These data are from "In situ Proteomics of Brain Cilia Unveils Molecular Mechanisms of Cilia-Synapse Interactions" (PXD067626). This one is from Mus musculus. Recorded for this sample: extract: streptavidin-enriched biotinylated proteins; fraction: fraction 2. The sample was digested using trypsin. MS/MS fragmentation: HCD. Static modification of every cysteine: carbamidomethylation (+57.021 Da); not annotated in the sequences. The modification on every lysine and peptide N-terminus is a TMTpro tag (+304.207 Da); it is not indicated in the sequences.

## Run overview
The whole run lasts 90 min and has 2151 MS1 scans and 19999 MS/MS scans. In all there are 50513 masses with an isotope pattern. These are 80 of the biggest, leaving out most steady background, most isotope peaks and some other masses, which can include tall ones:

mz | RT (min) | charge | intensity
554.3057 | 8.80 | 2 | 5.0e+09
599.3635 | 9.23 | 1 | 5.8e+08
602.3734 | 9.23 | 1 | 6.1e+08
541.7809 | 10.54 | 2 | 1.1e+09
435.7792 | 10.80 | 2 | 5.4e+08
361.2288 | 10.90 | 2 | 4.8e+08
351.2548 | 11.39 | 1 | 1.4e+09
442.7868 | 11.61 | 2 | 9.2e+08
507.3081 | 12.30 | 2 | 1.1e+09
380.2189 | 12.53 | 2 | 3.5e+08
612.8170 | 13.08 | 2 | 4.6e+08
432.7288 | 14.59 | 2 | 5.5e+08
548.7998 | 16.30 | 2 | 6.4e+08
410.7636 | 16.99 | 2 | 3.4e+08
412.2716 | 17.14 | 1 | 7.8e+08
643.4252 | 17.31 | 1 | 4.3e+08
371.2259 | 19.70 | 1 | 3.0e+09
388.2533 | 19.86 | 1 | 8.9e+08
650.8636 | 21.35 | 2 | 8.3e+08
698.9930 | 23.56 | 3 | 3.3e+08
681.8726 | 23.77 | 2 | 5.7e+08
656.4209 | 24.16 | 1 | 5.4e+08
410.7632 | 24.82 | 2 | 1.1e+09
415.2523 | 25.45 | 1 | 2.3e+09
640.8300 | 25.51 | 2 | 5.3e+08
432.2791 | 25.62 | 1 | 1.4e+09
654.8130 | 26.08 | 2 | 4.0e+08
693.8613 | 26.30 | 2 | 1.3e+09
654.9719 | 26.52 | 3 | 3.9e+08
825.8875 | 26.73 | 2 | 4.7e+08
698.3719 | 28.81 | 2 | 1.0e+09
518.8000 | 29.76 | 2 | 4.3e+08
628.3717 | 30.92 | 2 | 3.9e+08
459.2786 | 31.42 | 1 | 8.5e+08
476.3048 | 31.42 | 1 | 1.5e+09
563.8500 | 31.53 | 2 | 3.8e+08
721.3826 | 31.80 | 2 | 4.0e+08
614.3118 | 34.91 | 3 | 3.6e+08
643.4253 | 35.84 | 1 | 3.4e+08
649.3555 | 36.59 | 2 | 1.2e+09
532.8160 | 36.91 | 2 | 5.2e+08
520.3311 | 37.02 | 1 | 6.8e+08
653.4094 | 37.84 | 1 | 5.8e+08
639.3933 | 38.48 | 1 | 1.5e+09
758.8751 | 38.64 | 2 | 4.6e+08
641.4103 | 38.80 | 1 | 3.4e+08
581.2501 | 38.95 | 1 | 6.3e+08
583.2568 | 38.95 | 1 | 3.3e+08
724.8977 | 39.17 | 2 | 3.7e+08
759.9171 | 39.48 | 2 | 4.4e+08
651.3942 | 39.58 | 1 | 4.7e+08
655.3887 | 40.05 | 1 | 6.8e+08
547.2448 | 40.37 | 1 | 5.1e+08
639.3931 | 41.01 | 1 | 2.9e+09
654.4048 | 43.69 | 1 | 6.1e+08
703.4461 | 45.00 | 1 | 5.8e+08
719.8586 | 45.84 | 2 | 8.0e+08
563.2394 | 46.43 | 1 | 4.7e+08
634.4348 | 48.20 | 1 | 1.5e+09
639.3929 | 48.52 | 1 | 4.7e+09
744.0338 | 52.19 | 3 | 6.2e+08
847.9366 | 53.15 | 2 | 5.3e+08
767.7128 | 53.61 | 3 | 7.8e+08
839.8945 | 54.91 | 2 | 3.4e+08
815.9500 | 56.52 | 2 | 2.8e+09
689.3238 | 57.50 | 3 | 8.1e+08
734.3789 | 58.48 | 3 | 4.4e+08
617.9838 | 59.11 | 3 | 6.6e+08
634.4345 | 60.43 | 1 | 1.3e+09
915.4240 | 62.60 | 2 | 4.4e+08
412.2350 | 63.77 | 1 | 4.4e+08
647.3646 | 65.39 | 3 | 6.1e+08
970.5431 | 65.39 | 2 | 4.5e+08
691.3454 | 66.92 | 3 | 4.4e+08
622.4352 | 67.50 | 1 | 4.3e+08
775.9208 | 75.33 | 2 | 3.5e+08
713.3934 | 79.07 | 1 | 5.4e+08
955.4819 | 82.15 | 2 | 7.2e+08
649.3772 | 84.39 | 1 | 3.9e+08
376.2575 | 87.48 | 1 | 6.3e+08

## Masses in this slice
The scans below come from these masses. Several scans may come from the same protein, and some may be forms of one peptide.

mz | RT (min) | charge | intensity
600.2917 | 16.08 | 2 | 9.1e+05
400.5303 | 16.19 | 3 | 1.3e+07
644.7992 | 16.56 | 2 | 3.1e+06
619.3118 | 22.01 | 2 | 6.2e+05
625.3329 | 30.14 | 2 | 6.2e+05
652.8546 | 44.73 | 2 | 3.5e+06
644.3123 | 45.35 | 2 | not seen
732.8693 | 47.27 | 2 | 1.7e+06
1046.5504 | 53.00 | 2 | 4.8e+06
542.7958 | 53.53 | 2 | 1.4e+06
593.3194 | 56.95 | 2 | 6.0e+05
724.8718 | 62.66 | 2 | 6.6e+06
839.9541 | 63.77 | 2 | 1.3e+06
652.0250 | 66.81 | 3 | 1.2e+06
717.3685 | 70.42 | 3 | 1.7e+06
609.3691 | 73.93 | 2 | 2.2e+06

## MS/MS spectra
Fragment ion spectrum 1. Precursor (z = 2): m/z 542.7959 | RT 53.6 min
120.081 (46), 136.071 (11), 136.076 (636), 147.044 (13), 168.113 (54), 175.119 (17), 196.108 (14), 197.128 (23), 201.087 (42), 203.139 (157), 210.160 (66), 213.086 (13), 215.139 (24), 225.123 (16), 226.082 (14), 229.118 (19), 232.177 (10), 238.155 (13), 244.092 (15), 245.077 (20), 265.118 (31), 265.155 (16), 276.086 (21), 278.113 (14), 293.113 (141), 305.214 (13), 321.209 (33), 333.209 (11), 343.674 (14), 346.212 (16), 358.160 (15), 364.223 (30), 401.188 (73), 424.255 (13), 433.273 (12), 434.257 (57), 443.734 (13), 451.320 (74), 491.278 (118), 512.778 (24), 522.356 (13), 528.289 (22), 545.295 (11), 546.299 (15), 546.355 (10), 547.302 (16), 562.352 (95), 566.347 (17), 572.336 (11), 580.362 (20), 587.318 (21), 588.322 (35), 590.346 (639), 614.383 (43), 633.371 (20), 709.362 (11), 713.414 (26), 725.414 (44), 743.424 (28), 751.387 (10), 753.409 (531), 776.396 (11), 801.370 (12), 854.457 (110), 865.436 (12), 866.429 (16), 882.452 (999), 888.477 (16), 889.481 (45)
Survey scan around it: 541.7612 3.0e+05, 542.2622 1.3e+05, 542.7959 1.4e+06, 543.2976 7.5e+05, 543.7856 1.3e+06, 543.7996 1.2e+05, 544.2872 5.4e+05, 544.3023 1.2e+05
Peak labels: y2 = 203.139, b1 = 434.257, b2 = 491.278, b3 = 590.346, b4 = 753.409, b5 = 882.452, b3-H2O = 572.336, a3 = 562.352, a4 = 725.414, a5 = 854.457, int YE-CO = 265.118, int YE = 293.113, imm(Y) = 136.076, intact tag = 305.214
Suggested sequence: EGVYELA 80%; else something unlisted 20%
From: Protein NipSnap homolog 3B (Nipsnap3b, Q9CQE1), if the peptide is right

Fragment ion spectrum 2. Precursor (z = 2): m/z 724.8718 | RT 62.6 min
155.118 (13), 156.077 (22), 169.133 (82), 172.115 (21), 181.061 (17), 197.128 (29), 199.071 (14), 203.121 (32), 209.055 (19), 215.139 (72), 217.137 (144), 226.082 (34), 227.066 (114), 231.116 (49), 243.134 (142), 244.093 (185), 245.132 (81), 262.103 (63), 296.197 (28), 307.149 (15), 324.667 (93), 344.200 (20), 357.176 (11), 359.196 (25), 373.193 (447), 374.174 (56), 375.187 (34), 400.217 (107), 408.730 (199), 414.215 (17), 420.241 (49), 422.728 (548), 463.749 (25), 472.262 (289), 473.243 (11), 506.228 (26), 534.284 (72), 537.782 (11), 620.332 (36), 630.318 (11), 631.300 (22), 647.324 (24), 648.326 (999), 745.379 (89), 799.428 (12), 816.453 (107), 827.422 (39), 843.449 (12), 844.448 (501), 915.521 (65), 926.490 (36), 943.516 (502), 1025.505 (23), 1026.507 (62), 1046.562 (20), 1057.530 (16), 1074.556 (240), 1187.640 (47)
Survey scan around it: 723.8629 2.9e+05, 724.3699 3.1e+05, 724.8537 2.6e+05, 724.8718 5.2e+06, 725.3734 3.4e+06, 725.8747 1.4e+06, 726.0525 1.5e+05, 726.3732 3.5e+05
Peak labels: y2 = 262.103, y3 = 375.187, y4 = 506.228, b1 = 420.241, b2 = 534.284, b3 = 648.326, b4 = 745.379, b5 = 844.448, b6 = 943.516, b7 = 1074.556, b8 = 1187.640, y2-H2O = 244.093, y3-H2O = 357.176, b3-H2O = 630.318, b3-NH3 = 631.300, b5-NH3 = 827.422, b6-NH3 = 926.490, b7-NH3 = 1057.530, a3 = 620.332, a5 = 816.453, a6 = 915.521, a7 = 1046.562, int PV-CO = 169.133, int PV = 197.128, int VM-CO = 203.121, int LE-CO = 215.139, int ML-CO = 217.137, int VM = 231.116, int LE = 243.134, int ML = 245.132, int PVV = 296.197, int VML = 344.200, int MLE = 374.174, int VMLE = 473.243
Suggested sequence: DNNPVVMLEN 99%
From: Pyruvate dehydrogenase E1 component subunit beta, mitochondrial (Pdhb, Q9D051)

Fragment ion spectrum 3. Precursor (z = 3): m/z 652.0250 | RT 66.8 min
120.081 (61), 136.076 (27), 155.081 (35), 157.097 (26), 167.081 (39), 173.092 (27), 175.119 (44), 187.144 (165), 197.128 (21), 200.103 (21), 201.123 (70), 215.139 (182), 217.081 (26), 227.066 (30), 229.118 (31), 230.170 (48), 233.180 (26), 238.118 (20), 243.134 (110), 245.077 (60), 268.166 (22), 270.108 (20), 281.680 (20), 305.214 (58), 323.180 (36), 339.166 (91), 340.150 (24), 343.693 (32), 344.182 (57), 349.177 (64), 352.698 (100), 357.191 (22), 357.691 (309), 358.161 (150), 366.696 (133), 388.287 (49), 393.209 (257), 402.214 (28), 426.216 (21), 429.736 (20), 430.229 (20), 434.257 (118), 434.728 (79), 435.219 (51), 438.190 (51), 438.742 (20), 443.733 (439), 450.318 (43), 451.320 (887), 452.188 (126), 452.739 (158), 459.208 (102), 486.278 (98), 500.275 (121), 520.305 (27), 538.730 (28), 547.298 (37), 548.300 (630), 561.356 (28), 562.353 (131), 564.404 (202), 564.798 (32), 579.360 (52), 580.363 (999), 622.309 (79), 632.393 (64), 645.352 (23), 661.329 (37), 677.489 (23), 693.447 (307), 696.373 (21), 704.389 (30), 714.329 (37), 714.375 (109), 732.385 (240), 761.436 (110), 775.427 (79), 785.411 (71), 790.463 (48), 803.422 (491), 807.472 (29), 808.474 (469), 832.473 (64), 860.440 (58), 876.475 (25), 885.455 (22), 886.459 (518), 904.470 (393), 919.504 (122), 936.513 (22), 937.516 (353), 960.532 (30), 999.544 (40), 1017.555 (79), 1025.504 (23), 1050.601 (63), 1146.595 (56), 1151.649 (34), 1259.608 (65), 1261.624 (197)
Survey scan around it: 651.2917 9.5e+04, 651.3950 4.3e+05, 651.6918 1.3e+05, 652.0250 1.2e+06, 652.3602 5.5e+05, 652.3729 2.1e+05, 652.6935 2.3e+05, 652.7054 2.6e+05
Peak labels: y1 = 451.320, y2 = 580.363, y3 = 693.447, y4 = 808.474, y5 = 937.516, y6 = 1050.601, y7 = 1151.649, b1 = 434.257, b2 = 548.300, b3 = 645.352, b4 = 732.385, b5 = 803.422, b6 = 904.470, b7 = 1017.555, b8 = 1146.595, b9 = 1261.624, y2-H2O = 562.353, y2-H2O++ = 281.680, y4-H2O = 790.463, y5-H2O = 919.504, b4-H2O = 714.375, b5-H2O = 785.411, b6-H2O = 886.459, b7-H2O = 999.544, a2 = 520.305, a4 = 704.389, a5 = 775.427, a6 = 876.475, int AT-H2O = 155.081, int AT = 173.092, int TL-CO = 187.144, int TL-H2O = 197.128, int DL-CO = 201.123, int TL = 215.139, int ED-CO = 217.081, int ED-H2O = 227.066, int DL = 229.118, int LE = 243.134, int ED = 245.077, int LED-H2O = 340.150, int TLE = 344.182, int LED = 358.161, int TLED = 459.208, intact tag = 305.214
Suggested sequence: ENPSATLEDLEK 99%
From: Regulator of nonsense transcripts 1 (Upf1, Q9EPU0)

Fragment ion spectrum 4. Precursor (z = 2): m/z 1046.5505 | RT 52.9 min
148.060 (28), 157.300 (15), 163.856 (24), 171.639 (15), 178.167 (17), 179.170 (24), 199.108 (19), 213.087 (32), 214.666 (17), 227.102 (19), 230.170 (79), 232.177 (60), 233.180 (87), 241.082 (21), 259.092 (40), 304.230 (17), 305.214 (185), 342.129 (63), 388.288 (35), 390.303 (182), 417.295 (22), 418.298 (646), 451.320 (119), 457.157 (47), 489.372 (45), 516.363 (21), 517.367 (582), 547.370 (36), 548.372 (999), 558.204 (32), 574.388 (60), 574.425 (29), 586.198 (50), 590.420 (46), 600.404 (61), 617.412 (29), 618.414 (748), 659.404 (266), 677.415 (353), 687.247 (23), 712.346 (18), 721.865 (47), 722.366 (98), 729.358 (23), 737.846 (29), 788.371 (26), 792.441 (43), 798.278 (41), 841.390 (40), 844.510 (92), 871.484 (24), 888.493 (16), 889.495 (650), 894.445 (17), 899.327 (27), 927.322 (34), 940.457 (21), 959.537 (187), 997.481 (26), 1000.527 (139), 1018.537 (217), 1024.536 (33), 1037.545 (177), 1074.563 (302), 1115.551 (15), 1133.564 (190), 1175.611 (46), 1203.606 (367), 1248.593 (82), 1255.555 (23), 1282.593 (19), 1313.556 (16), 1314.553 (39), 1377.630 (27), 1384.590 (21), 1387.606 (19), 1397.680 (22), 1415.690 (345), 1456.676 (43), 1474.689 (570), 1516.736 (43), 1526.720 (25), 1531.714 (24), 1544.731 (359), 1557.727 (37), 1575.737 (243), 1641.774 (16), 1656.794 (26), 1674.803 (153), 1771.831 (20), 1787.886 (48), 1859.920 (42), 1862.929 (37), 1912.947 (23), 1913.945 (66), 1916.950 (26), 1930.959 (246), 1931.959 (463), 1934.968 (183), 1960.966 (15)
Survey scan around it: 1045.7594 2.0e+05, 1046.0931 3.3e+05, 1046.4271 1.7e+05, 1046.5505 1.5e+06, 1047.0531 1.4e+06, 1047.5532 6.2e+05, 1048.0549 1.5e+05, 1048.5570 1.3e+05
Peak labels: y1 = 451.320, y2 = 548.372, y3 = 677.415, y4 = 792.441, y5 = 889.495, y6 = 1018.537, y7 = 1133.564, y8 = 1248.593, y9 = 1377.630, y10 = 1474.689, y10++ = 737.846, y11 = 1575.737, y11++ = 788.371, y12 = 1674.803, b1 = 418.298, b2 = 517.367, b3 = 618.414, b5 = 844.510, b6 = 959.537, b7 = 1074.563, b8 = 1203.606, b10 = 1415.690, b11 = 1544.731, b12 = 1641.774, y3-H2O = 659.404, y5-H2O = 871.484, y6-H2O = 1000.527, y7-H2O = 1115.551, y10-H2O = 1456.676, y11-H2O = 1557.727, y12-H2O = 1656.794, b3-H2O = 600.404, b10-H2O = 1397.680, b11-H2O = 1526.720, a1 = 390.303, a2 = 489.372, a3 = 590.420, a8 = 1175.611, a11 = 1516.736, parent-H2O++ = 1037.545, int TP = 199.108, int PD = 213.087, int PE = 227.102, int PED = 342.129, int PEDD = 457.157, int PEDDE = 586.198, intact tag = 305.214
Suggested sequence: LVTPEDDEPDEPK 99%
From: Protein VAC14 homolog (Vac14, Q80WQ2)

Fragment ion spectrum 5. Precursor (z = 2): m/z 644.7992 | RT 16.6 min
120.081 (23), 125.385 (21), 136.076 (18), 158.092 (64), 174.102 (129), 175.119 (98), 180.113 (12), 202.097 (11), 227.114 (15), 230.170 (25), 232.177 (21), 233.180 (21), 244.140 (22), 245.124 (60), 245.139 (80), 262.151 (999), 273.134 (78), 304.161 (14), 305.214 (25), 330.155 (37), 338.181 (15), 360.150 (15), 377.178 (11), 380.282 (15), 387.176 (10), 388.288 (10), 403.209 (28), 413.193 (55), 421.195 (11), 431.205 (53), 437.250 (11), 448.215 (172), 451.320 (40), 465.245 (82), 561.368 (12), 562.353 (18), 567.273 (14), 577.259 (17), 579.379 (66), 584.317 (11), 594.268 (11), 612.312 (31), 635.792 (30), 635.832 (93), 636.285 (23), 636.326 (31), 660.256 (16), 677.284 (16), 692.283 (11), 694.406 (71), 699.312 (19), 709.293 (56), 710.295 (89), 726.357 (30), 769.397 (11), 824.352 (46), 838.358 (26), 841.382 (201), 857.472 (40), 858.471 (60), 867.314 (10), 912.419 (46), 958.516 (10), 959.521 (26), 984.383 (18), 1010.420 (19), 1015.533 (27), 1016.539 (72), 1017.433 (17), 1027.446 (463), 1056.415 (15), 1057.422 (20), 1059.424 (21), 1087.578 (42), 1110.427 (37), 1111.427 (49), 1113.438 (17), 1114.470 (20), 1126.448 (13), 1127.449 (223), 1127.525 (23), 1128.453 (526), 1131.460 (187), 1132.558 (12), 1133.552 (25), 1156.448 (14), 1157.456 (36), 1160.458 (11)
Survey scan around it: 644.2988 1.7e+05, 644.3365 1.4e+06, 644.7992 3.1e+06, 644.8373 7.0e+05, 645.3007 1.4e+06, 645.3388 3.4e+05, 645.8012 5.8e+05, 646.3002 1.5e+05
Peak labels: y1 = 175.119, y2 = 262.151, y3 = 377.178, y4 = 448.215, y6 = 677.284, y7 = 824.352, b1 = 465.245, b2 = 612.312, b3 = 726.357, b4 = 841.382, b5 = 912.419, b6 = 1027.446, b7 = 1114.470, y1-NH3 = 158.092, y2-H2O = 244.140, y2-NH3 = 245.124, y3-NH3 = 360.150, y6-NH3 = 660.256, b6-NH3 = 1010.420, a1 = 437.250, a2 = 584.317, parent-H2O++ = 635.792, parent-NH3++ = 636.285, imm(F) = 120.081, intact tag = 305.214
Suggested sequence: CFNDADSR 99%
From: Protein VAC14 homolog (Vac14, Q80WQ2)

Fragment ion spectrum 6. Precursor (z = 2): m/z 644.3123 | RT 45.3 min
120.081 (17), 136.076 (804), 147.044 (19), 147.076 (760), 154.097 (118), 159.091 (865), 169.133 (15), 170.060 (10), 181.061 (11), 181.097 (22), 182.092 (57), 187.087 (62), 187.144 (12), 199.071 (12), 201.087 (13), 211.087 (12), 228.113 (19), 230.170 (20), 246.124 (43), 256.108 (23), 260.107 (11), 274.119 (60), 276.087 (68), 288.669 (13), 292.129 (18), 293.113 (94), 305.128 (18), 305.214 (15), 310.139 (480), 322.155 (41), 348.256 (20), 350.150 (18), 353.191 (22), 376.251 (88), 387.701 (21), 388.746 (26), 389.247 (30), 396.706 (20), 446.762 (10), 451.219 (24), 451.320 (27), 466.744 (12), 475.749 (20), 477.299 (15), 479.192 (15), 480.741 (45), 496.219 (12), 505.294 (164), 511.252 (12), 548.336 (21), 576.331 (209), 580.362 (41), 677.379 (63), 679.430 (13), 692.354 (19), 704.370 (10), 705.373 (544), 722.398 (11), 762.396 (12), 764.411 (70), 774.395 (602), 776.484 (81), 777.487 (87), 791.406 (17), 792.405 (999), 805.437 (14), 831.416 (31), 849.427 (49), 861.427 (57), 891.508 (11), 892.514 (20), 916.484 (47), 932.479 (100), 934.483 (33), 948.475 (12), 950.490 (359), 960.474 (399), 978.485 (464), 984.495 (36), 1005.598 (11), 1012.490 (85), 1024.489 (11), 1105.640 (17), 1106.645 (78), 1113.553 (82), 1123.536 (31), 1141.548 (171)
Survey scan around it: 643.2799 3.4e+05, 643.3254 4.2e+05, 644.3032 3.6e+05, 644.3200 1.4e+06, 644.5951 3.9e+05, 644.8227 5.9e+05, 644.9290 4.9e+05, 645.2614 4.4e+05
Peak labels: y1 = 147.076, y2 = 310.139, y3 = 496.219, b1 = 376.251, b2 = 505.294, b3 = 576.331, b4 = 705.373, b5 = 792.405, b6 = 978.485, b7 = 1141.548, y2-H2O = 292.129, y2-NH3 = 293.113, y3-NH3 = 479.192, b5-H2O = 774.395, b6-H2O = 960.474, b7-H2O = 1123.536, a1 = 348.256, a2 = 477.299, a3 = 548.336, a4 = 677.379, a5 = 764.411, a6 = 950.490, a7 = 1113.553, int EA = 201.087, int SW-CO = 246.124, int SW-H2O = 256.108, int SW = 274.119, int WY-CO = 322.155, int WY = 350.150, imm(Y) = 136.076, imm(W) = 159.091, intact tag = 305.214
Suggested sequence: AEAESWYQ 99%
From: Keratin, type II cytoskeletal 6B (KRT6B, P04259, Homo sapiens) (or a close relative), a common contaminant

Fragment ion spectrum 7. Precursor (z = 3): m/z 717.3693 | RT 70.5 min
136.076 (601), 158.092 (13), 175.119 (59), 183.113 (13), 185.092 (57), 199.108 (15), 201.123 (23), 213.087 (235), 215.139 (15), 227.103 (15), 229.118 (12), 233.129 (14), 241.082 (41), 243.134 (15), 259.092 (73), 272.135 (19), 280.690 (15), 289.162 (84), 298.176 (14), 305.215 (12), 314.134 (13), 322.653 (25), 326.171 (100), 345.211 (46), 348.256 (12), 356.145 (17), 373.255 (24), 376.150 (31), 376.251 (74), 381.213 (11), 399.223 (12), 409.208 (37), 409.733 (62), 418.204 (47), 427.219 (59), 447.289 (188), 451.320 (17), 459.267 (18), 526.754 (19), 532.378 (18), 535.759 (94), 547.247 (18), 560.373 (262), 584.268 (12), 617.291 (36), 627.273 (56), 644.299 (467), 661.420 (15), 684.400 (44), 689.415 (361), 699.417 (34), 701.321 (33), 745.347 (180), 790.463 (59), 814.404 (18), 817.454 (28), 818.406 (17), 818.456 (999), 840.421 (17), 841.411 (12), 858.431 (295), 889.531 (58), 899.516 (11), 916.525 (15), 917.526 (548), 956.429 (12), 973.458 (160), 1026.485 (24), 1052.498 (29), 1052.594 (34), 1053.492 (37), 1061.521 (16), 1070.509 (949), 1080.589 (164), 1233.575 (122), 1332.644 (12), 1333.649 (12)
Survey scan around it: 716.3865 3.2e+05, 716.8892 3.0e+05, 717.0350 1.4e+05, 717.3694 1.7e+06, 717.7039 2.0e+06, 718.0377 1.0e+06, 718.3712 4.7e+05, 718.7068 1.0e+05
Peak labels: y1 = 175.119, y2 = 289.162, y3 = 418.204, y4 = 547.247, y5 = 644.299, y5++ = 322.653, y6 = 745.347, y7 = 858.431, y8 = 973.458, y9 = 1070.509, y9++ = 535.759, y10 = 1233.575, y10++ = 617.291, y11 = 1332.644, b1 = 376.251, b2 = 447.289, b3 = 560.373, b4 = 689.415, b5 = 818.456, b6 = 917.526, b7 = 1080.589, y1-NH3 = 158.092, y2-NH3 = 272.135, y5-NH3 = 627.273, y7-H2O = 840.421, y7-NH3 = 841.411, y8-NH3 = 956.429, y9-H2O = 1052.498, y9-NH3 = 1053.492, y9-H2O++ = 526.754, b6-H2O = 899.516, a1 = 348.256, a3 = 532.378, a4 = 661.420, a5 = 790.463, a6 = 889.531, a7 = 1052.594, int PD-CO = 185.092, int TP = 199.108, int EV-CO = 201.123, int PD = 213.087, int LT = 215.139, int PE = 227.103, int EV = 229.118, int EE-H2O = 241.082, int LE = 243.134, int EE = 259.092, int PDL = 326.171, int PEE = 356.145, int YPD = 376.150, int PDLT = 427.219, imm(Y) = 136.076, intact tag = 305.215, y11 isotope = 1333.649
Suggested sequence: AALEEVYPDLTPEENR 99%
From: 5'-3' exoribonuclease 2 (Xrn2, Q9DBR1)

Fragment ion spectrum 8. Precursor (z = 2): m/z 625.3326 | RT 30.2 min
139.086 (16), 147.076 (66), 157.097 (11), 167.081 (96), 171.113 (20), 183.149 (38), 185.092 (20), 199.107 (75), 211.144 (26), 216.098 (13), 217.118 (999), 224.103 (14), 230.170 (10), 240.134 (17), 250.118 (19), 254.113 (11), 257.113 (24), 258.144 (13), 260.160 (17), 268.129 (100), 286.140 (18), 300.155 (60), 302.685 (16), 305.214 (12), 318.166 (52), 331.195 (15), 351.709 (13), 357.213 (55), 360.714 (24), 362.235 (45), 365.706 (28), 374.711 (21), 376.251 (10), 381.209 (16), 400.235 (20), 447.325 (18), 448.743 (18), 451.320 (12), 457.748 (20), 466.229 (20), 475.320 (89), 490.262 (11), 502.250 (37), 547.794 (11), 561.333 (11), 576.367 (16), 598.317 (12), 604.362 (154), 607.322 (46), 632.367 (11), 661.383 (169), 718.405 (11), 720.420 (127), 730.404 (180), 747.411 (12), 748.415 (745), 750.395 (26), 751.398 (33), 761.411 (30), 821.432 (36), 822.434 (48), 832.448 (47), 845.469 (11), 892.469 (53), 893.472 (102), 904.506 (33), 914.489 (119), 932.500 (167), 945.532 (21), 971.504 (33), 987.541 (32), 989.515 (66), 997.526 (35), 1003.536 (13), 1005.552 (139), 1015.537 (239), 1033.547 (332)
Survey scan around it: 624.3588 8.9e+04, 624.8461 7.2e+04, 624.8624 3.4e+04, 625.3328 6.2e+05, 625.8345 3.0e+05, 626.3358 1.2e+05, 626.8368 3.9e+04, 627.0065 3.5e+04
Peak labels: y2 = 217.118, y3 = 318.166, y5 = 502.250, b1 = 362.235, b2 = 475.320, b3 = 604.362, b4 = 661.383, b5 = 748.415, b6 = 845.469, b7 = 932.500, b8 = 1033.547, y2-H2O = 199.107, y3-H2O = 300.155, b5-H2O = 730.404, b7-H2O = 914.489, b8-H2O = 1015.537, a2 = 447.325, a3 = 576.367, a5 = 720.420, a7 = 904.506, a8 = 1005.552, int SP-CO = 157.097, int SP-H2O = 167.081, int SP = 185.092, int PST-H2O = 268.129, int PST = 286.140, intact tag = 305.214
Suggested sequence: GLEGSPSTPT 99%
From: Protein VAC14 homolog (Vac14, Q80WQ2)

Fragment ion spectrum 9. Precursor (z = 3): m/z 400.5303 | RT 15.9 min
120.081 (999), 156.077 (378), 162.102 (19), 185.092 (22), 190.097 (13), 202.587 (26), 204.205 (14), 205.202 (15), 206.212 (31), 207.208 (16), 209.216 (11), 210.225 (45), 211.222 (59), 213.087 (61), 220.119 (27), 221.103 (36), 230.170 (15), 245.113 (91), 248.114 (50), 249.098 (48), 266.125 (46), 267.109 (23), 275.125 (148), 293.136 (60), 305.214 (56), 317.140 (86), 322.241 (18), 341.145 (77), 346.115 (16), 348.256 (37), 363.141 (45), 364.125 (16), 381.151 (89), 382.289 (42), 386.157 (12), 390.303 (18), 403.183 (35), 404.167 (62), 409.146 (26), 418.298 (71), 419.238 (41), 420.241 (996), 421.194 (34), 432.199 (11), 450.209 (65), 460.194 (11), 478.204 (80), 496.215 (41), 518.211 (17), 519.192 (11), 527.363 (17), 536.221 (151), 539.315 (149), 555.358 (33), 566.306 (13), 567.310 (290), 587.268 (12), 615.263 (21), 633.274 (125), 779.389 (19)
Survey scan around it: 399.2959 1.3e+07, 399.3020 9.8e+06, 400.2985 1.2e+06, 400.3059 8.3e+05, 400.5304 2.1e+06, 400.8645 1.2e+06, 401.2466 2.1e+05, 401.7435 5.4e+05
Peak labels: y1 = 156.077, y2 = 293.136, y3 = 421.194, y4 = 536.221, y5 = 633.274, y5++ = 317.140, b1 = 420.241, b2 = 567.310, b4 = 779.389, y2-H2O = 275.125, y3-H2O = 403.183, y3-NH3 = 404.167, y3-NH3++ = 202.587, y4-H2O = 518.211, y4-NH3 = 519.192, y5-H2O = 615.263, a2 = 539.315, int PD-CO = 185.092, int PD = 213.087, int QH = 266.125, int PDQ = 341.145, int DQH = 381.151, int PDQH = 478.204, imm(F) = 120.081, intact tag = 305.214
Suggested sequence: DFPDQHH 99%
From: NADH dehydrogenase [ubiquinone] 1 beta subcomplex subunit 6 (Ndufb6, Q3UIU2)

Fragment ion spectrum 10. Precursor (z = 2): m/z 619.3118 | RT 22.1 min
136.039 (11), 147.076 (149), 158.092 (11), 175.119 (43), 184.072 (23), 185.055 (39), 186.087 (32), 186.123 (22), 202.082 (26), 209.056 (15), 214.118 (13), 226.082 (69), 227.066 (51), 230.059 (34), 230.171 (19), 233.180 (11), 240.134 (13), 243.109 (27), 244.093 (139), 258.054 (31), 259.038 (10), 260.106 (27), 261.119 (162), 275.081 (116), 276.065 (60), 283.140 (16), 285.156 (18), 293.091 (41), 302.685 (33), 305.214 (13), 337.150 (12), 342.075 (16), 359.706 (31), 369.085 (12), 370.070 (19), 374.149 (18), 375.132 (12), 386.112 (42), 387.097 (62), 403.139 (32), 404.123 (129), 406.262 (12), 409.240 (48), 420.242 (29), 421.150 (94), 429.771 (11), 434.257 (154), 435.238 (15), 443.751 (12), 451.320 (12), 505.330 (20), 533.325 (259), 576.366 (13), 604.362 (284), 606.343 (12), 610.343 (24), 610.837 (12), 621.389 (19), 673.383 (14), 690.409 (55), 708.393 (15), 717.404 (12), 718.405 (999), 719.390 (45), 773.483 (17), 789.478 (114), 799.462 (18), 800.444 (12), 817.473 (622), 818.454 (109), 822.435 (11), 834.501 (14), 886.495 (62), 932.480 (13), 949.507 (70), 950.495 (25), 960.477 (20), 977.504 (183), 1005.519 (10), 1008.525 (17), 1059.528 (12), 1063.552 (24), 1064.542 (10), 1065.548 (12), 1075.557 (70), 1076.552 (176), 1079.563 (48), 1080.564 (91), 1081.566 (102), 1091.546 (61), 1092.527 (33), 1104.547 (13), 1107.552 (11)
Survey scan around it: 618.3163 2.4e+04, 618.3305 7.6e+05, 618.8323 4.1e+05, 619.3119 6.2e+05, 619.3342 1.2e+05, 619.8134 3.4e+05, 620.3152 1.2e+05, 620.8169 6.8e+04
Peak labels: y1 = 147.076, y2 = 261.119, y3 = 421.150, b1 = 434.257, b2 = 533.325, b3 = 604.362, b4 = 718.405, b5 = 817.473, b6 = 977.504, b7 = 1091.546, y2-H2O = 243.109, y2-NH3 = 244.093, y3-H2O = 403.139, y3-NH3 = 404.123, b5-H2O = 799.462, b5-NH3 = 800.444, b6-NH3 = 960.477, a1 = 406.262, a2 = 505.330, a3 = 576.366, a4 = 690.409, a5 = 789.478, a6 = 949.507, a7 = 1063.552, int AN-CO = 158.092, int AN = 186.087, int NV-CO = 186.123, int NV = 214.118, int VC = 260.106, int CN = 275.081, int VAN = 285.156, int NVC = 374.149, intact tag = 305.214
Suggested sequence: EVANVCNQ 99%
From: Protein VAC14 homolog (Vac14, Q80WQ2)

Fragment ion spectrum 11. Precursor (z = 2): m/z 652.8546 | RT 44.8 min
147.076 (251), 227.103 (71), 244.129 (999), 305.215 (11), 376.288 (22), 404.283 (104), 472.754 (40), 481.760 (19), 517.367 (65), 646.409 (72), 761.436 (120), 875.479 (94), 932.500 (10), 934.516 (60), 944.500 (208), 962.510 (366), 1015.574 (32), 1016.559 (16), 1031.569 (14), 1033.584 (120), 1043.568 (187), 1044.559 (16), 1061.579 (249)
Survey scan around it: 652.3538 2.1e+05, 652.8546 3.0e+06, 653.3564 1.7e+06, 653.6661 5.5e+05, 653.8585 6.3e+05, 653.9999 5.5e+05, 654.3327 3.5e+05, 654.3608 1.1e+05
Peak labels: y1 = 147.076, y2 = 244.129, b1 = 404.283, b2 = 517.367, b3 = 646.409, b4 = 761.436, b5 = 875.479, b6 = 962.510, b7 = 1061.579, y2-NH3 = 227.103, b6-H2O = 944.500, b7-H2O = 1043.568, b7-NH3 = 1044.559, a1 = 376.288, a6 = 934.516, a7 = 1033.584, intact tag = 305.215
Suggested sequence: VLEDNSVPQ 99%
From: Pyruvate dehydrogenase E1 component subunit beta, mitochondrial (Pdhb, Q9D051)

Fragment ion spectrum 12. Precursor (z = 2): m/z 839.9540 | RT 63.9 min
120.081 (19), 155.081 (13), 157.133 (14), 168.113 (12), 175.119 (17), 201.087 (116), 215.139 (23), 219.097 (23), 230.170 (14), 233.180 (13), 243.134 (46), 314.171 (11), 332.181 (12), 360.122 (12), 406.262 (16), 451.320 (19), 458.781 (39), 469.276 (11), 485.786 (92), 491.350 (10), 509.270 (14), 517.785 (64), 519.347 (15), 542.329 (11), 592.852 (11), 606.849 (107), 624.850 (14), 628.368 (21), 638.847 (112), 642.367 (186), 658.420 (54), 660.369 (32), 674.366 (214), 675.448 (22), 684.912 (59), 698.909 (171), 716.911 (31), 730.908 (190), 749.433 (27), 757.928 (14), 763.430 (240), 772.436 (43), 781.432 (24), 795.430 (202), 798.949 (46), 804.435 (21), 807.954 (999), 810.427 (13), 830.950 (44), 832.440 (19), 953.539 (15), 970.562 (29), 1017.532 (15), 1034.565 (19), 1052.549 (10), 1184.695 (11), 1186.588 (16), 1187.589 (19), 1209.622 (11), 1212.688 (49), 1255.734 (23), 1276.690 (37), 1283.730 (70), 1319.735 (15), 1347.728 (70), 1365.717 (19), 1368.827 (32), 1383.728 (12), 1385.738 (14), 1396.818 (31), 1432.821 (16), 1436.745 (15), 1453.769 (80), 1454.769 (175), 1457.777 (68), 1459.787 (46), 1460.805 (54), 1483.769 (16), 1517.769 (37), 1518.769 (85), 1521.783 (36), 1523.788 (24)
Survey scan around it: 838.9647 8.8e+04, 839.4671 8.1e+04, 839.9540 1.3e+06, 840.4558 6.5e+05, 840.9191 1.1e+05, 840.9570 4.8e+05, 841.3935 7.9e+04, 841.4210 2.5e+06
Peak labels: y2 = 219.097, y3 = 332.181, b1 = 406.262, b2 = 519.347, b3 = 675.448, b6 = 1034.565, b6++ = 517.785, b8 = 1276.690, b8++ = 638.847, b9 = 1347.728, b9++ = 674.366, b10 = 1460.805, b10++ = 730.908, b11++ = 795.430, y2-H2O = 201.087, y3-H2O = 314.171, b3-NH3 = 658.420, b6-CH4SO = 970.562, b6-NH3 = 1017.532, b6-NH3++ = 509.270, b8-CH4SO = 1212.688, b9-CH4SO = 1283.730, b10-CH4SO = 1396.818, a2 = 491.350, a9 = 1319.735, a10 = 1432.821, parent-CH4SO++ = 807.954, parent-H2O++ = 830.950, int PM(ox)D = 360.122
Suggested sequence: TIRPM(ox)DIEAIEA 98%
From: Pyruvate dehydrogenase E1 component subunit beta, mitochondrial (Pdhb, Q9D051)

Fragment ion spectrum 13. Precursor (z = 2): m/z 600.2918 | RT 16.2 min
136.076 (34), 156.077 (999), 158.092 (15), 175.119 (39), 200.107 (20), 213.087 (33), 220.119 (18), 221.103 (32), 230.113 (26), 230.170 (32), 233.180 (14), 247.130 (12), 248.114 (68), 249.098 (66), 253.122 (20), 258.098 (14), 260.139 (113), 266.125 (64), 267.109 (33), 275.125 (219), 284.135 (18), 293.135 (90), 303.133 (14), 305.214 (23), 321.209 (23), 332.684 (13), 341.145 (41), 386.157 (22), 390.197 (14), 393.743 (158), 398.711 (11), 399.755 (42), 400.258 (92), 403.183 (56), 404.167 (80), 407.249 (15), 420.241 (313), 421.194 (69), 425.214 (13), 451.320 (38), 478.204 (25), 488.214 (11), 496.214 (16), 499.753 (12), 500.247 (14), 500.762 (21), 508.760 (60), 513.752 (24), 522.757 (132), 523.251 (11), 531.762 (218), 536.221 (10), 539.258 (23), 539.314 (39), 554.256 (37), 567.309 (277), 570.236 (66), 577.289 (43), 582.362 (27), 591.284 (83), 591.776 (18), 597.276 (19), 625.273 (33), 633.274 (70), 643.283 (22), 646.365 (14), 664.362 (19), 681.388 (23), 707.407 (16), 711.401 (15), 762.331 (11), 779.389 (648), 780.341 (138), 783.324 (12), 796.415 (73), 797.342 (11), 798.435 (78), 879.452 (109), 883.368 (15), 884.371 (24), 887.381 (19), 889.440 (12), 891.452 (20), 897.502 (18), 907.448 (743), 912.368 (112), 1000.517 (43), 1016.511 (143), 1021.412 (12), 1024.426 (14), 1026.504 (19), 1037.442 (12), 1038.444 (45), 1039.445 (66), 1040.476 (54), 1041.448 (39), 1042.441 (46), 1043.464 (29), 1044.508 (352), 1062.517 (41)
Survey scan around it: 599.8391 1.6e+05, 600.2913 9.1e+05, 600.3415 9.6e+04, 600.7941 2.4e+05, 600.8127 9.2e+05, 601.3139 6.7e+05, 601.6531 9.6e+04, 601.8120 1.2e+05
The same neutral mass as scan 9, in a different charge state and at about the same time. Shared peaks include scan 9's b1, b2, b4, y1, y2, y3, y4 and y5.
Peak labels: y1 = 156.077, y2 = 293.135, y3 = 421.194, y4 = 536.221, y5 = 633.274, y6 = 780.341, b1 = 420.241, b2 = 567.309, b3 = 664.362, b4 = 779.389, b5 = 907.448, b6 = 1044.508, b6++ = 522.757, y2-H2O = 275.125, y3-H2O = 403.183, y3-NH3 = 404.167, y6-H2O = 762.331, b5-H2O = 889.440, b6-H2O = 1026.504, b6-H2O++ = 513.752, a2 = 539.314, a5 = 879.452, a6 = 1016.511, parent-H2O++ = 591.284, parent-NH3++ = 591.776, int PD = 213.087, int QH = 266.125, int PDQ = 341.145, int PDQH = 478.204, int FPDQ = 488.214, intact tag = 305.214
Suggested sequence: DFPDQHH 99%
From: NADH dehydrogenase [ubiquinone] 1 beta subcomplex subunit 6 (Ndufb6, Q3UIU2)

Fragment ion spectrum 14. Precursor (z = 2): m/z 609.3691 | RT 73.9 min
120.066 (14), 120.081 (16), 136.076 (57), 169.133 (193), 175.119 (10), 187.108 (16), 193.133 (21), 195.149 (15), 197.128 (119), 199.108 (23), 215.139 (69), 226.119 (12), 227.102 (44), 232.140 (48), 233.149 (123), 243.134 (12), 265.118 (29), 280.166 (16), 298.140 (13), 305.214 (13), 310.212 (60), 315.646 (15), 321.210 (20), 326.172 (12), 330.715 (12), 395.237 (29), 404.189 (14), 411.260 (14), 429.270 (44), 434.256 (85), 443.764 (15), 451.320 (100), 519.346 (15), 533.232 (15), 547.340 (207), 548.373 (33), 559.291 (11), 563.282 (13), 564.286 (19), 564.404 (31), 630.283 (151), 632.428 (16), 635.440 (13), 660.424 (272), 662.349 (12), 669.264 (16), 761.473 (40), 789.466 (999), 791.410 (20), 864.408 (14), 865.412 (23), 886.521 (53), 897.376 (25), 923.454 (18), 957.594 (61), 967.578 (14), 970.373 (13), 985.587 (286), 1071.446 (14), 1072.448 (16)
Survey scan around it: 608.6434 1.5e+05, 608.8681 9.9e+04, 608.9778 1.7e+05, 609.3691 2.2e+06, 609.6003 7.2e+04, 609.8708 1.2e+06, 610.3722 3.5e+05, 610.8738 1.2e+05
Peak labels: y1 = 120.066, y2 = 233.149, y4 = 429.270, b1 = 434.256, b2 = 547.340, b3 = 660.424, b4 = 789.466, b5 = 886.521, b6 = 985.587, y2-H2O = 215.139, y4-H2O = 411.260, b6-H2O = 967.578, a2 = 519.346, a3 = 632.428, a4 = 761.473, a6 = 957.594, int PV-CO = 169.133, int PV = 197.128, int EP-CO = 199.108, int EP = 227.102, int IE = 243.134, int PVL = 310.212, int EPV = 326.172, intact tag = 305.214
Suggested sequence: ELIEPVLT 99%
From: Protein VAC14 homolog (Vac14, Q80WQ2)

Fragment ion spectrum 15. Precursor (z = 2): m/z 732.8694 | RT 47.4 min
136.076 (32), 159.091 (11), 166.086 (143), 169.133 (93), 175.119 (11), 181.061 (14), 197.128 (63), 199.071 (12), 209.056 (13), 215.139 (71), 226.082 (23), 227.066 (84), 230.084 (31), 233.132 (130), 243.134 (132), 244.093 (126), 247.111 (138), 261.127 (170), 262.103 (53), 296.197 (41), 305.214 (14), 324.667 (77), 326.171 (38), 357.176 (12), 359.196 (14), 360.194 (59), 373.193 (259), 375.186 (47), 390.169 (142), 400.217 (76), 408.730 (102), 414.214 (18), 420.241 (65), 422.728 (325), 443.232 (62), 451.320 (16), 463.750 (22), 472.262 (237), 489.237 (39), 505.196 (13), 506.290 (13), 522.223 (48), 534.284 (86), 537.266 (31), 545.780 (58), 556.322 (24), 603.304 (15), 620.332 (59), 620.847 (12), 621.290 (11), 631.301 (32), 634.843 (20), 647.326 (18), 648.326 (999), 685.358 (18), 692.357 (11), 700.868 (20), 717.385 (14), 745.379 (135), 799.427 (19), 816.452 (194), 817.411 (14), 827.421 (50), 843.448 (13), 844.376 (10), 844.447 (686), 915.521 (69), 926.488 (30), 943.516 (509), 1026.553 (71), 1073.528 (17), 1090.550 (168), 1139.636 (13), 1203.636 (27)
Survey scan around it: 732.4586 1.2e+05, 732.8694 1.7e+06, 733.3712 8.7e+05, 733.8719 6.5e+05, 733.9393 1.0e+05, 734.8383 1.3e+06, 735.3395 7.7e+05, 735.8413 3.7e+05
Compared with scan 2, the neutral mass is about 16.00 Da heavier. The peaks in common include that scan's b1, b2, b3, b4, b5, b6, y2 and y3. Shifted by that mass: that scan's b7 to 1090.550, b8 to 1203.636, y4 to 522.223.
Peak labels: y2 = 262.103, y3 = 375.186, y4 = 522.223, y5 = 621.290, y7 = 817.411, b1 = 420.241, b2 = 534.284, b3 = 648.326, b4 = 745.379, b5 = 844.447, b6 = 943.516, b7 = 1090.550, b8 = 1203.636, y2-H2O = 244.093, y3-H2O = 357.176, y4-NH3 = 505.196, b3-NH3 = 631.301, b5-NH3 = 827.421, b6-NH3 = 926.488, b7-CH4SO = 1026.553, b7-NH3 = 1073.528, b8-CH4SO = 1139.636, a2 = 506.290, a3 = 620.332, a4 = 717.385, a5 = 816.452, a6 = 915.521, parent-CH4SO++ = 700.868, int PV-CO = 169.133, int PV = 197.128, int LE-CO = 215.139, int M(ox)L-CO = 233.132, int LE = 243.134, int VM(ox) = 247.111, int M(ox)L = 261.127, int PVV = 296.197, int VM(ox)L = 360.194, int M(ox)LE = 390.169, int PVVM(ox) = 443.232, int VM(ox)LE = 489.237, int PVVM(ox)LE = 685.358, intact tag = 305.214
Suggested sequence: DNNPVVM(ox)LEN 99%
From: Pyruvate dehydrogenase E1 component subunit beta, mitochondrial (Pdhb, Q9D051)

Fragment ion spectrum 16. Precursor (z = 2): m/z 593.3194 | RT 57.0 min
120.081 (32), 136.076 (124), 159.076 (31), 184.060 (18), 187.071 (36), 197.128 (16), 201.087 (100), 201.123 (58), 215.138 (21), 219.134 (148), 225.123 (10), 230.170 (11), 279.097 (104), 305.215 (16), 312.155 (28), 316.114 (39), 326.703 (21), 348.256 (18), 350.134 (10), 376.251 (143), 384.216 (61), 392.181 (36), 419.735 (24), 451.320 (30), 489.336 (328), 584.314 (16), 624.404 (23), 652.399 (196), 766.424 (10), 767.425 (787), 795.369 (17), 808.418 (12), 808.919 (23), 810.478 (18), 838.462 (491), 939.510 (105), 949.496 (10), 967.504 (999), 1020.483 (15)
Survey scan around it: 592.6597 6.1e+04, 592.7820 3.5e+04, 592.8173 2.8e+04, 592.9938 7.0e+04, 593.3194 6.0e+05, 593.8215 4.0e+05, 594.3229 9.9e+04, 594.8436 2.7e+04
Peak labels: y2 = 219.134, b1 = 376.251, b2 = 489.336, b3 = 652.399, b4 = 767.425, b5 = 838.462, b6 = 967.504, y2-H2O = 201.123, b6-H2O = 949.496, a1 = 348.256, a3 = 624.404, a6 = 939.510, parent-H2O++ = 584.314, int DA-CO = 159.076, int DA = 187.071, int AE = 201.087, int YD = 279.097, int DAE = 316.114, int YDA = 350.134, int LYD = 392.181, imm(Y) = 136.076, intact tag = 305.215
Suggested sequence: ALYDAELS 99%
From: Keratin, type II cytoskeletal 6B (KRT6B, P04259, Homo sapiens) (or a close relative), a common contaminant

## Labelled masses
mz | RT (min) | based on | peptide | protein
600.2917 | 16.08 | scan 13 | DFPDQHH | Ndufb6
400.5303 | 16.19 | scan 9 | DFPDQHH | Ndufb6
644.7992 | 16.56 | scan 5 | CFNDADSR | Vac14
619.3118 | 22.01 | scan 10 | EVANVCNQ | Vac14
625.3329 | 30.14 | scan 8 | GLEGSPSTPT | Vac14
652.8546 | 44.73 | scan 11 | VLEDNSVPQ | Pdhb
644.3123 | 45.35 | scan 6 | AEAESWYQ | KRT6B of Homo sapiens (or a close relative), a contaminant
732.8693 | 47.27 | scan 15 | DNNPVVM(ox)LEN | Pdhb
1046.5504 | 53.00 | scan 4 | LVTPEDDEPDEPK | Vac14
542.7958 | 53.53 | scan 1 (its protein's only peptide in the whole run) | EGVYELA (uncertain) | Nipsnap3b, if the peptide is right (rests on one peptide)
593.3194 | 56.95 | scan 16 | ALYDAELS | KRT6B of Homo sapiens (or a close relative), a contaminant
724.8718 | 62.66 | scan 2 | DNNPVVMLEN | Pdhb
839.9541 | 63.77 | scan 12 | TIRPM(ox)DIEAIEA | Pdhb
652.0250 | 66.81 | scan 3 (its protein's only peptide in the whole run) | ENPSATLEDLEK | Upf1 (rests on one peptide)
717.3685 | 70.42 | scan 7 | AALEEVYPDLTPEENR | Xrn2
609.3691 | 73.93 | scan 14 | ELIEPVLT | Vac14

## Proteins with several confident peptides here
- Scans 2, 11, 12 and 15: 3 peptides of Pyruvate dehydrogenase E1 component subunit beta, mitochondrial (Pdhb, Q9D051). These scans cover residues 193-202, 270-281 and 337-345 of its 359 residues.
- Scans 4, 5, 8, 10 and 14: 5 peptides of Protein VAC14 homolog (Vac14, Q80WQ2). These scans cover residues 93-108, 319-326, 331-343 and 513-522 of its 782 residues.
- Scans 6 and 16: 2 peptides of Keratin, type II cytoskeletal 6B (KRT6B, P04259, Homo sapiens), a common contaminant. These scans cover residues 300-307 and 350-357 of its 564 residues. 1 of the peptides could also come from a close relative.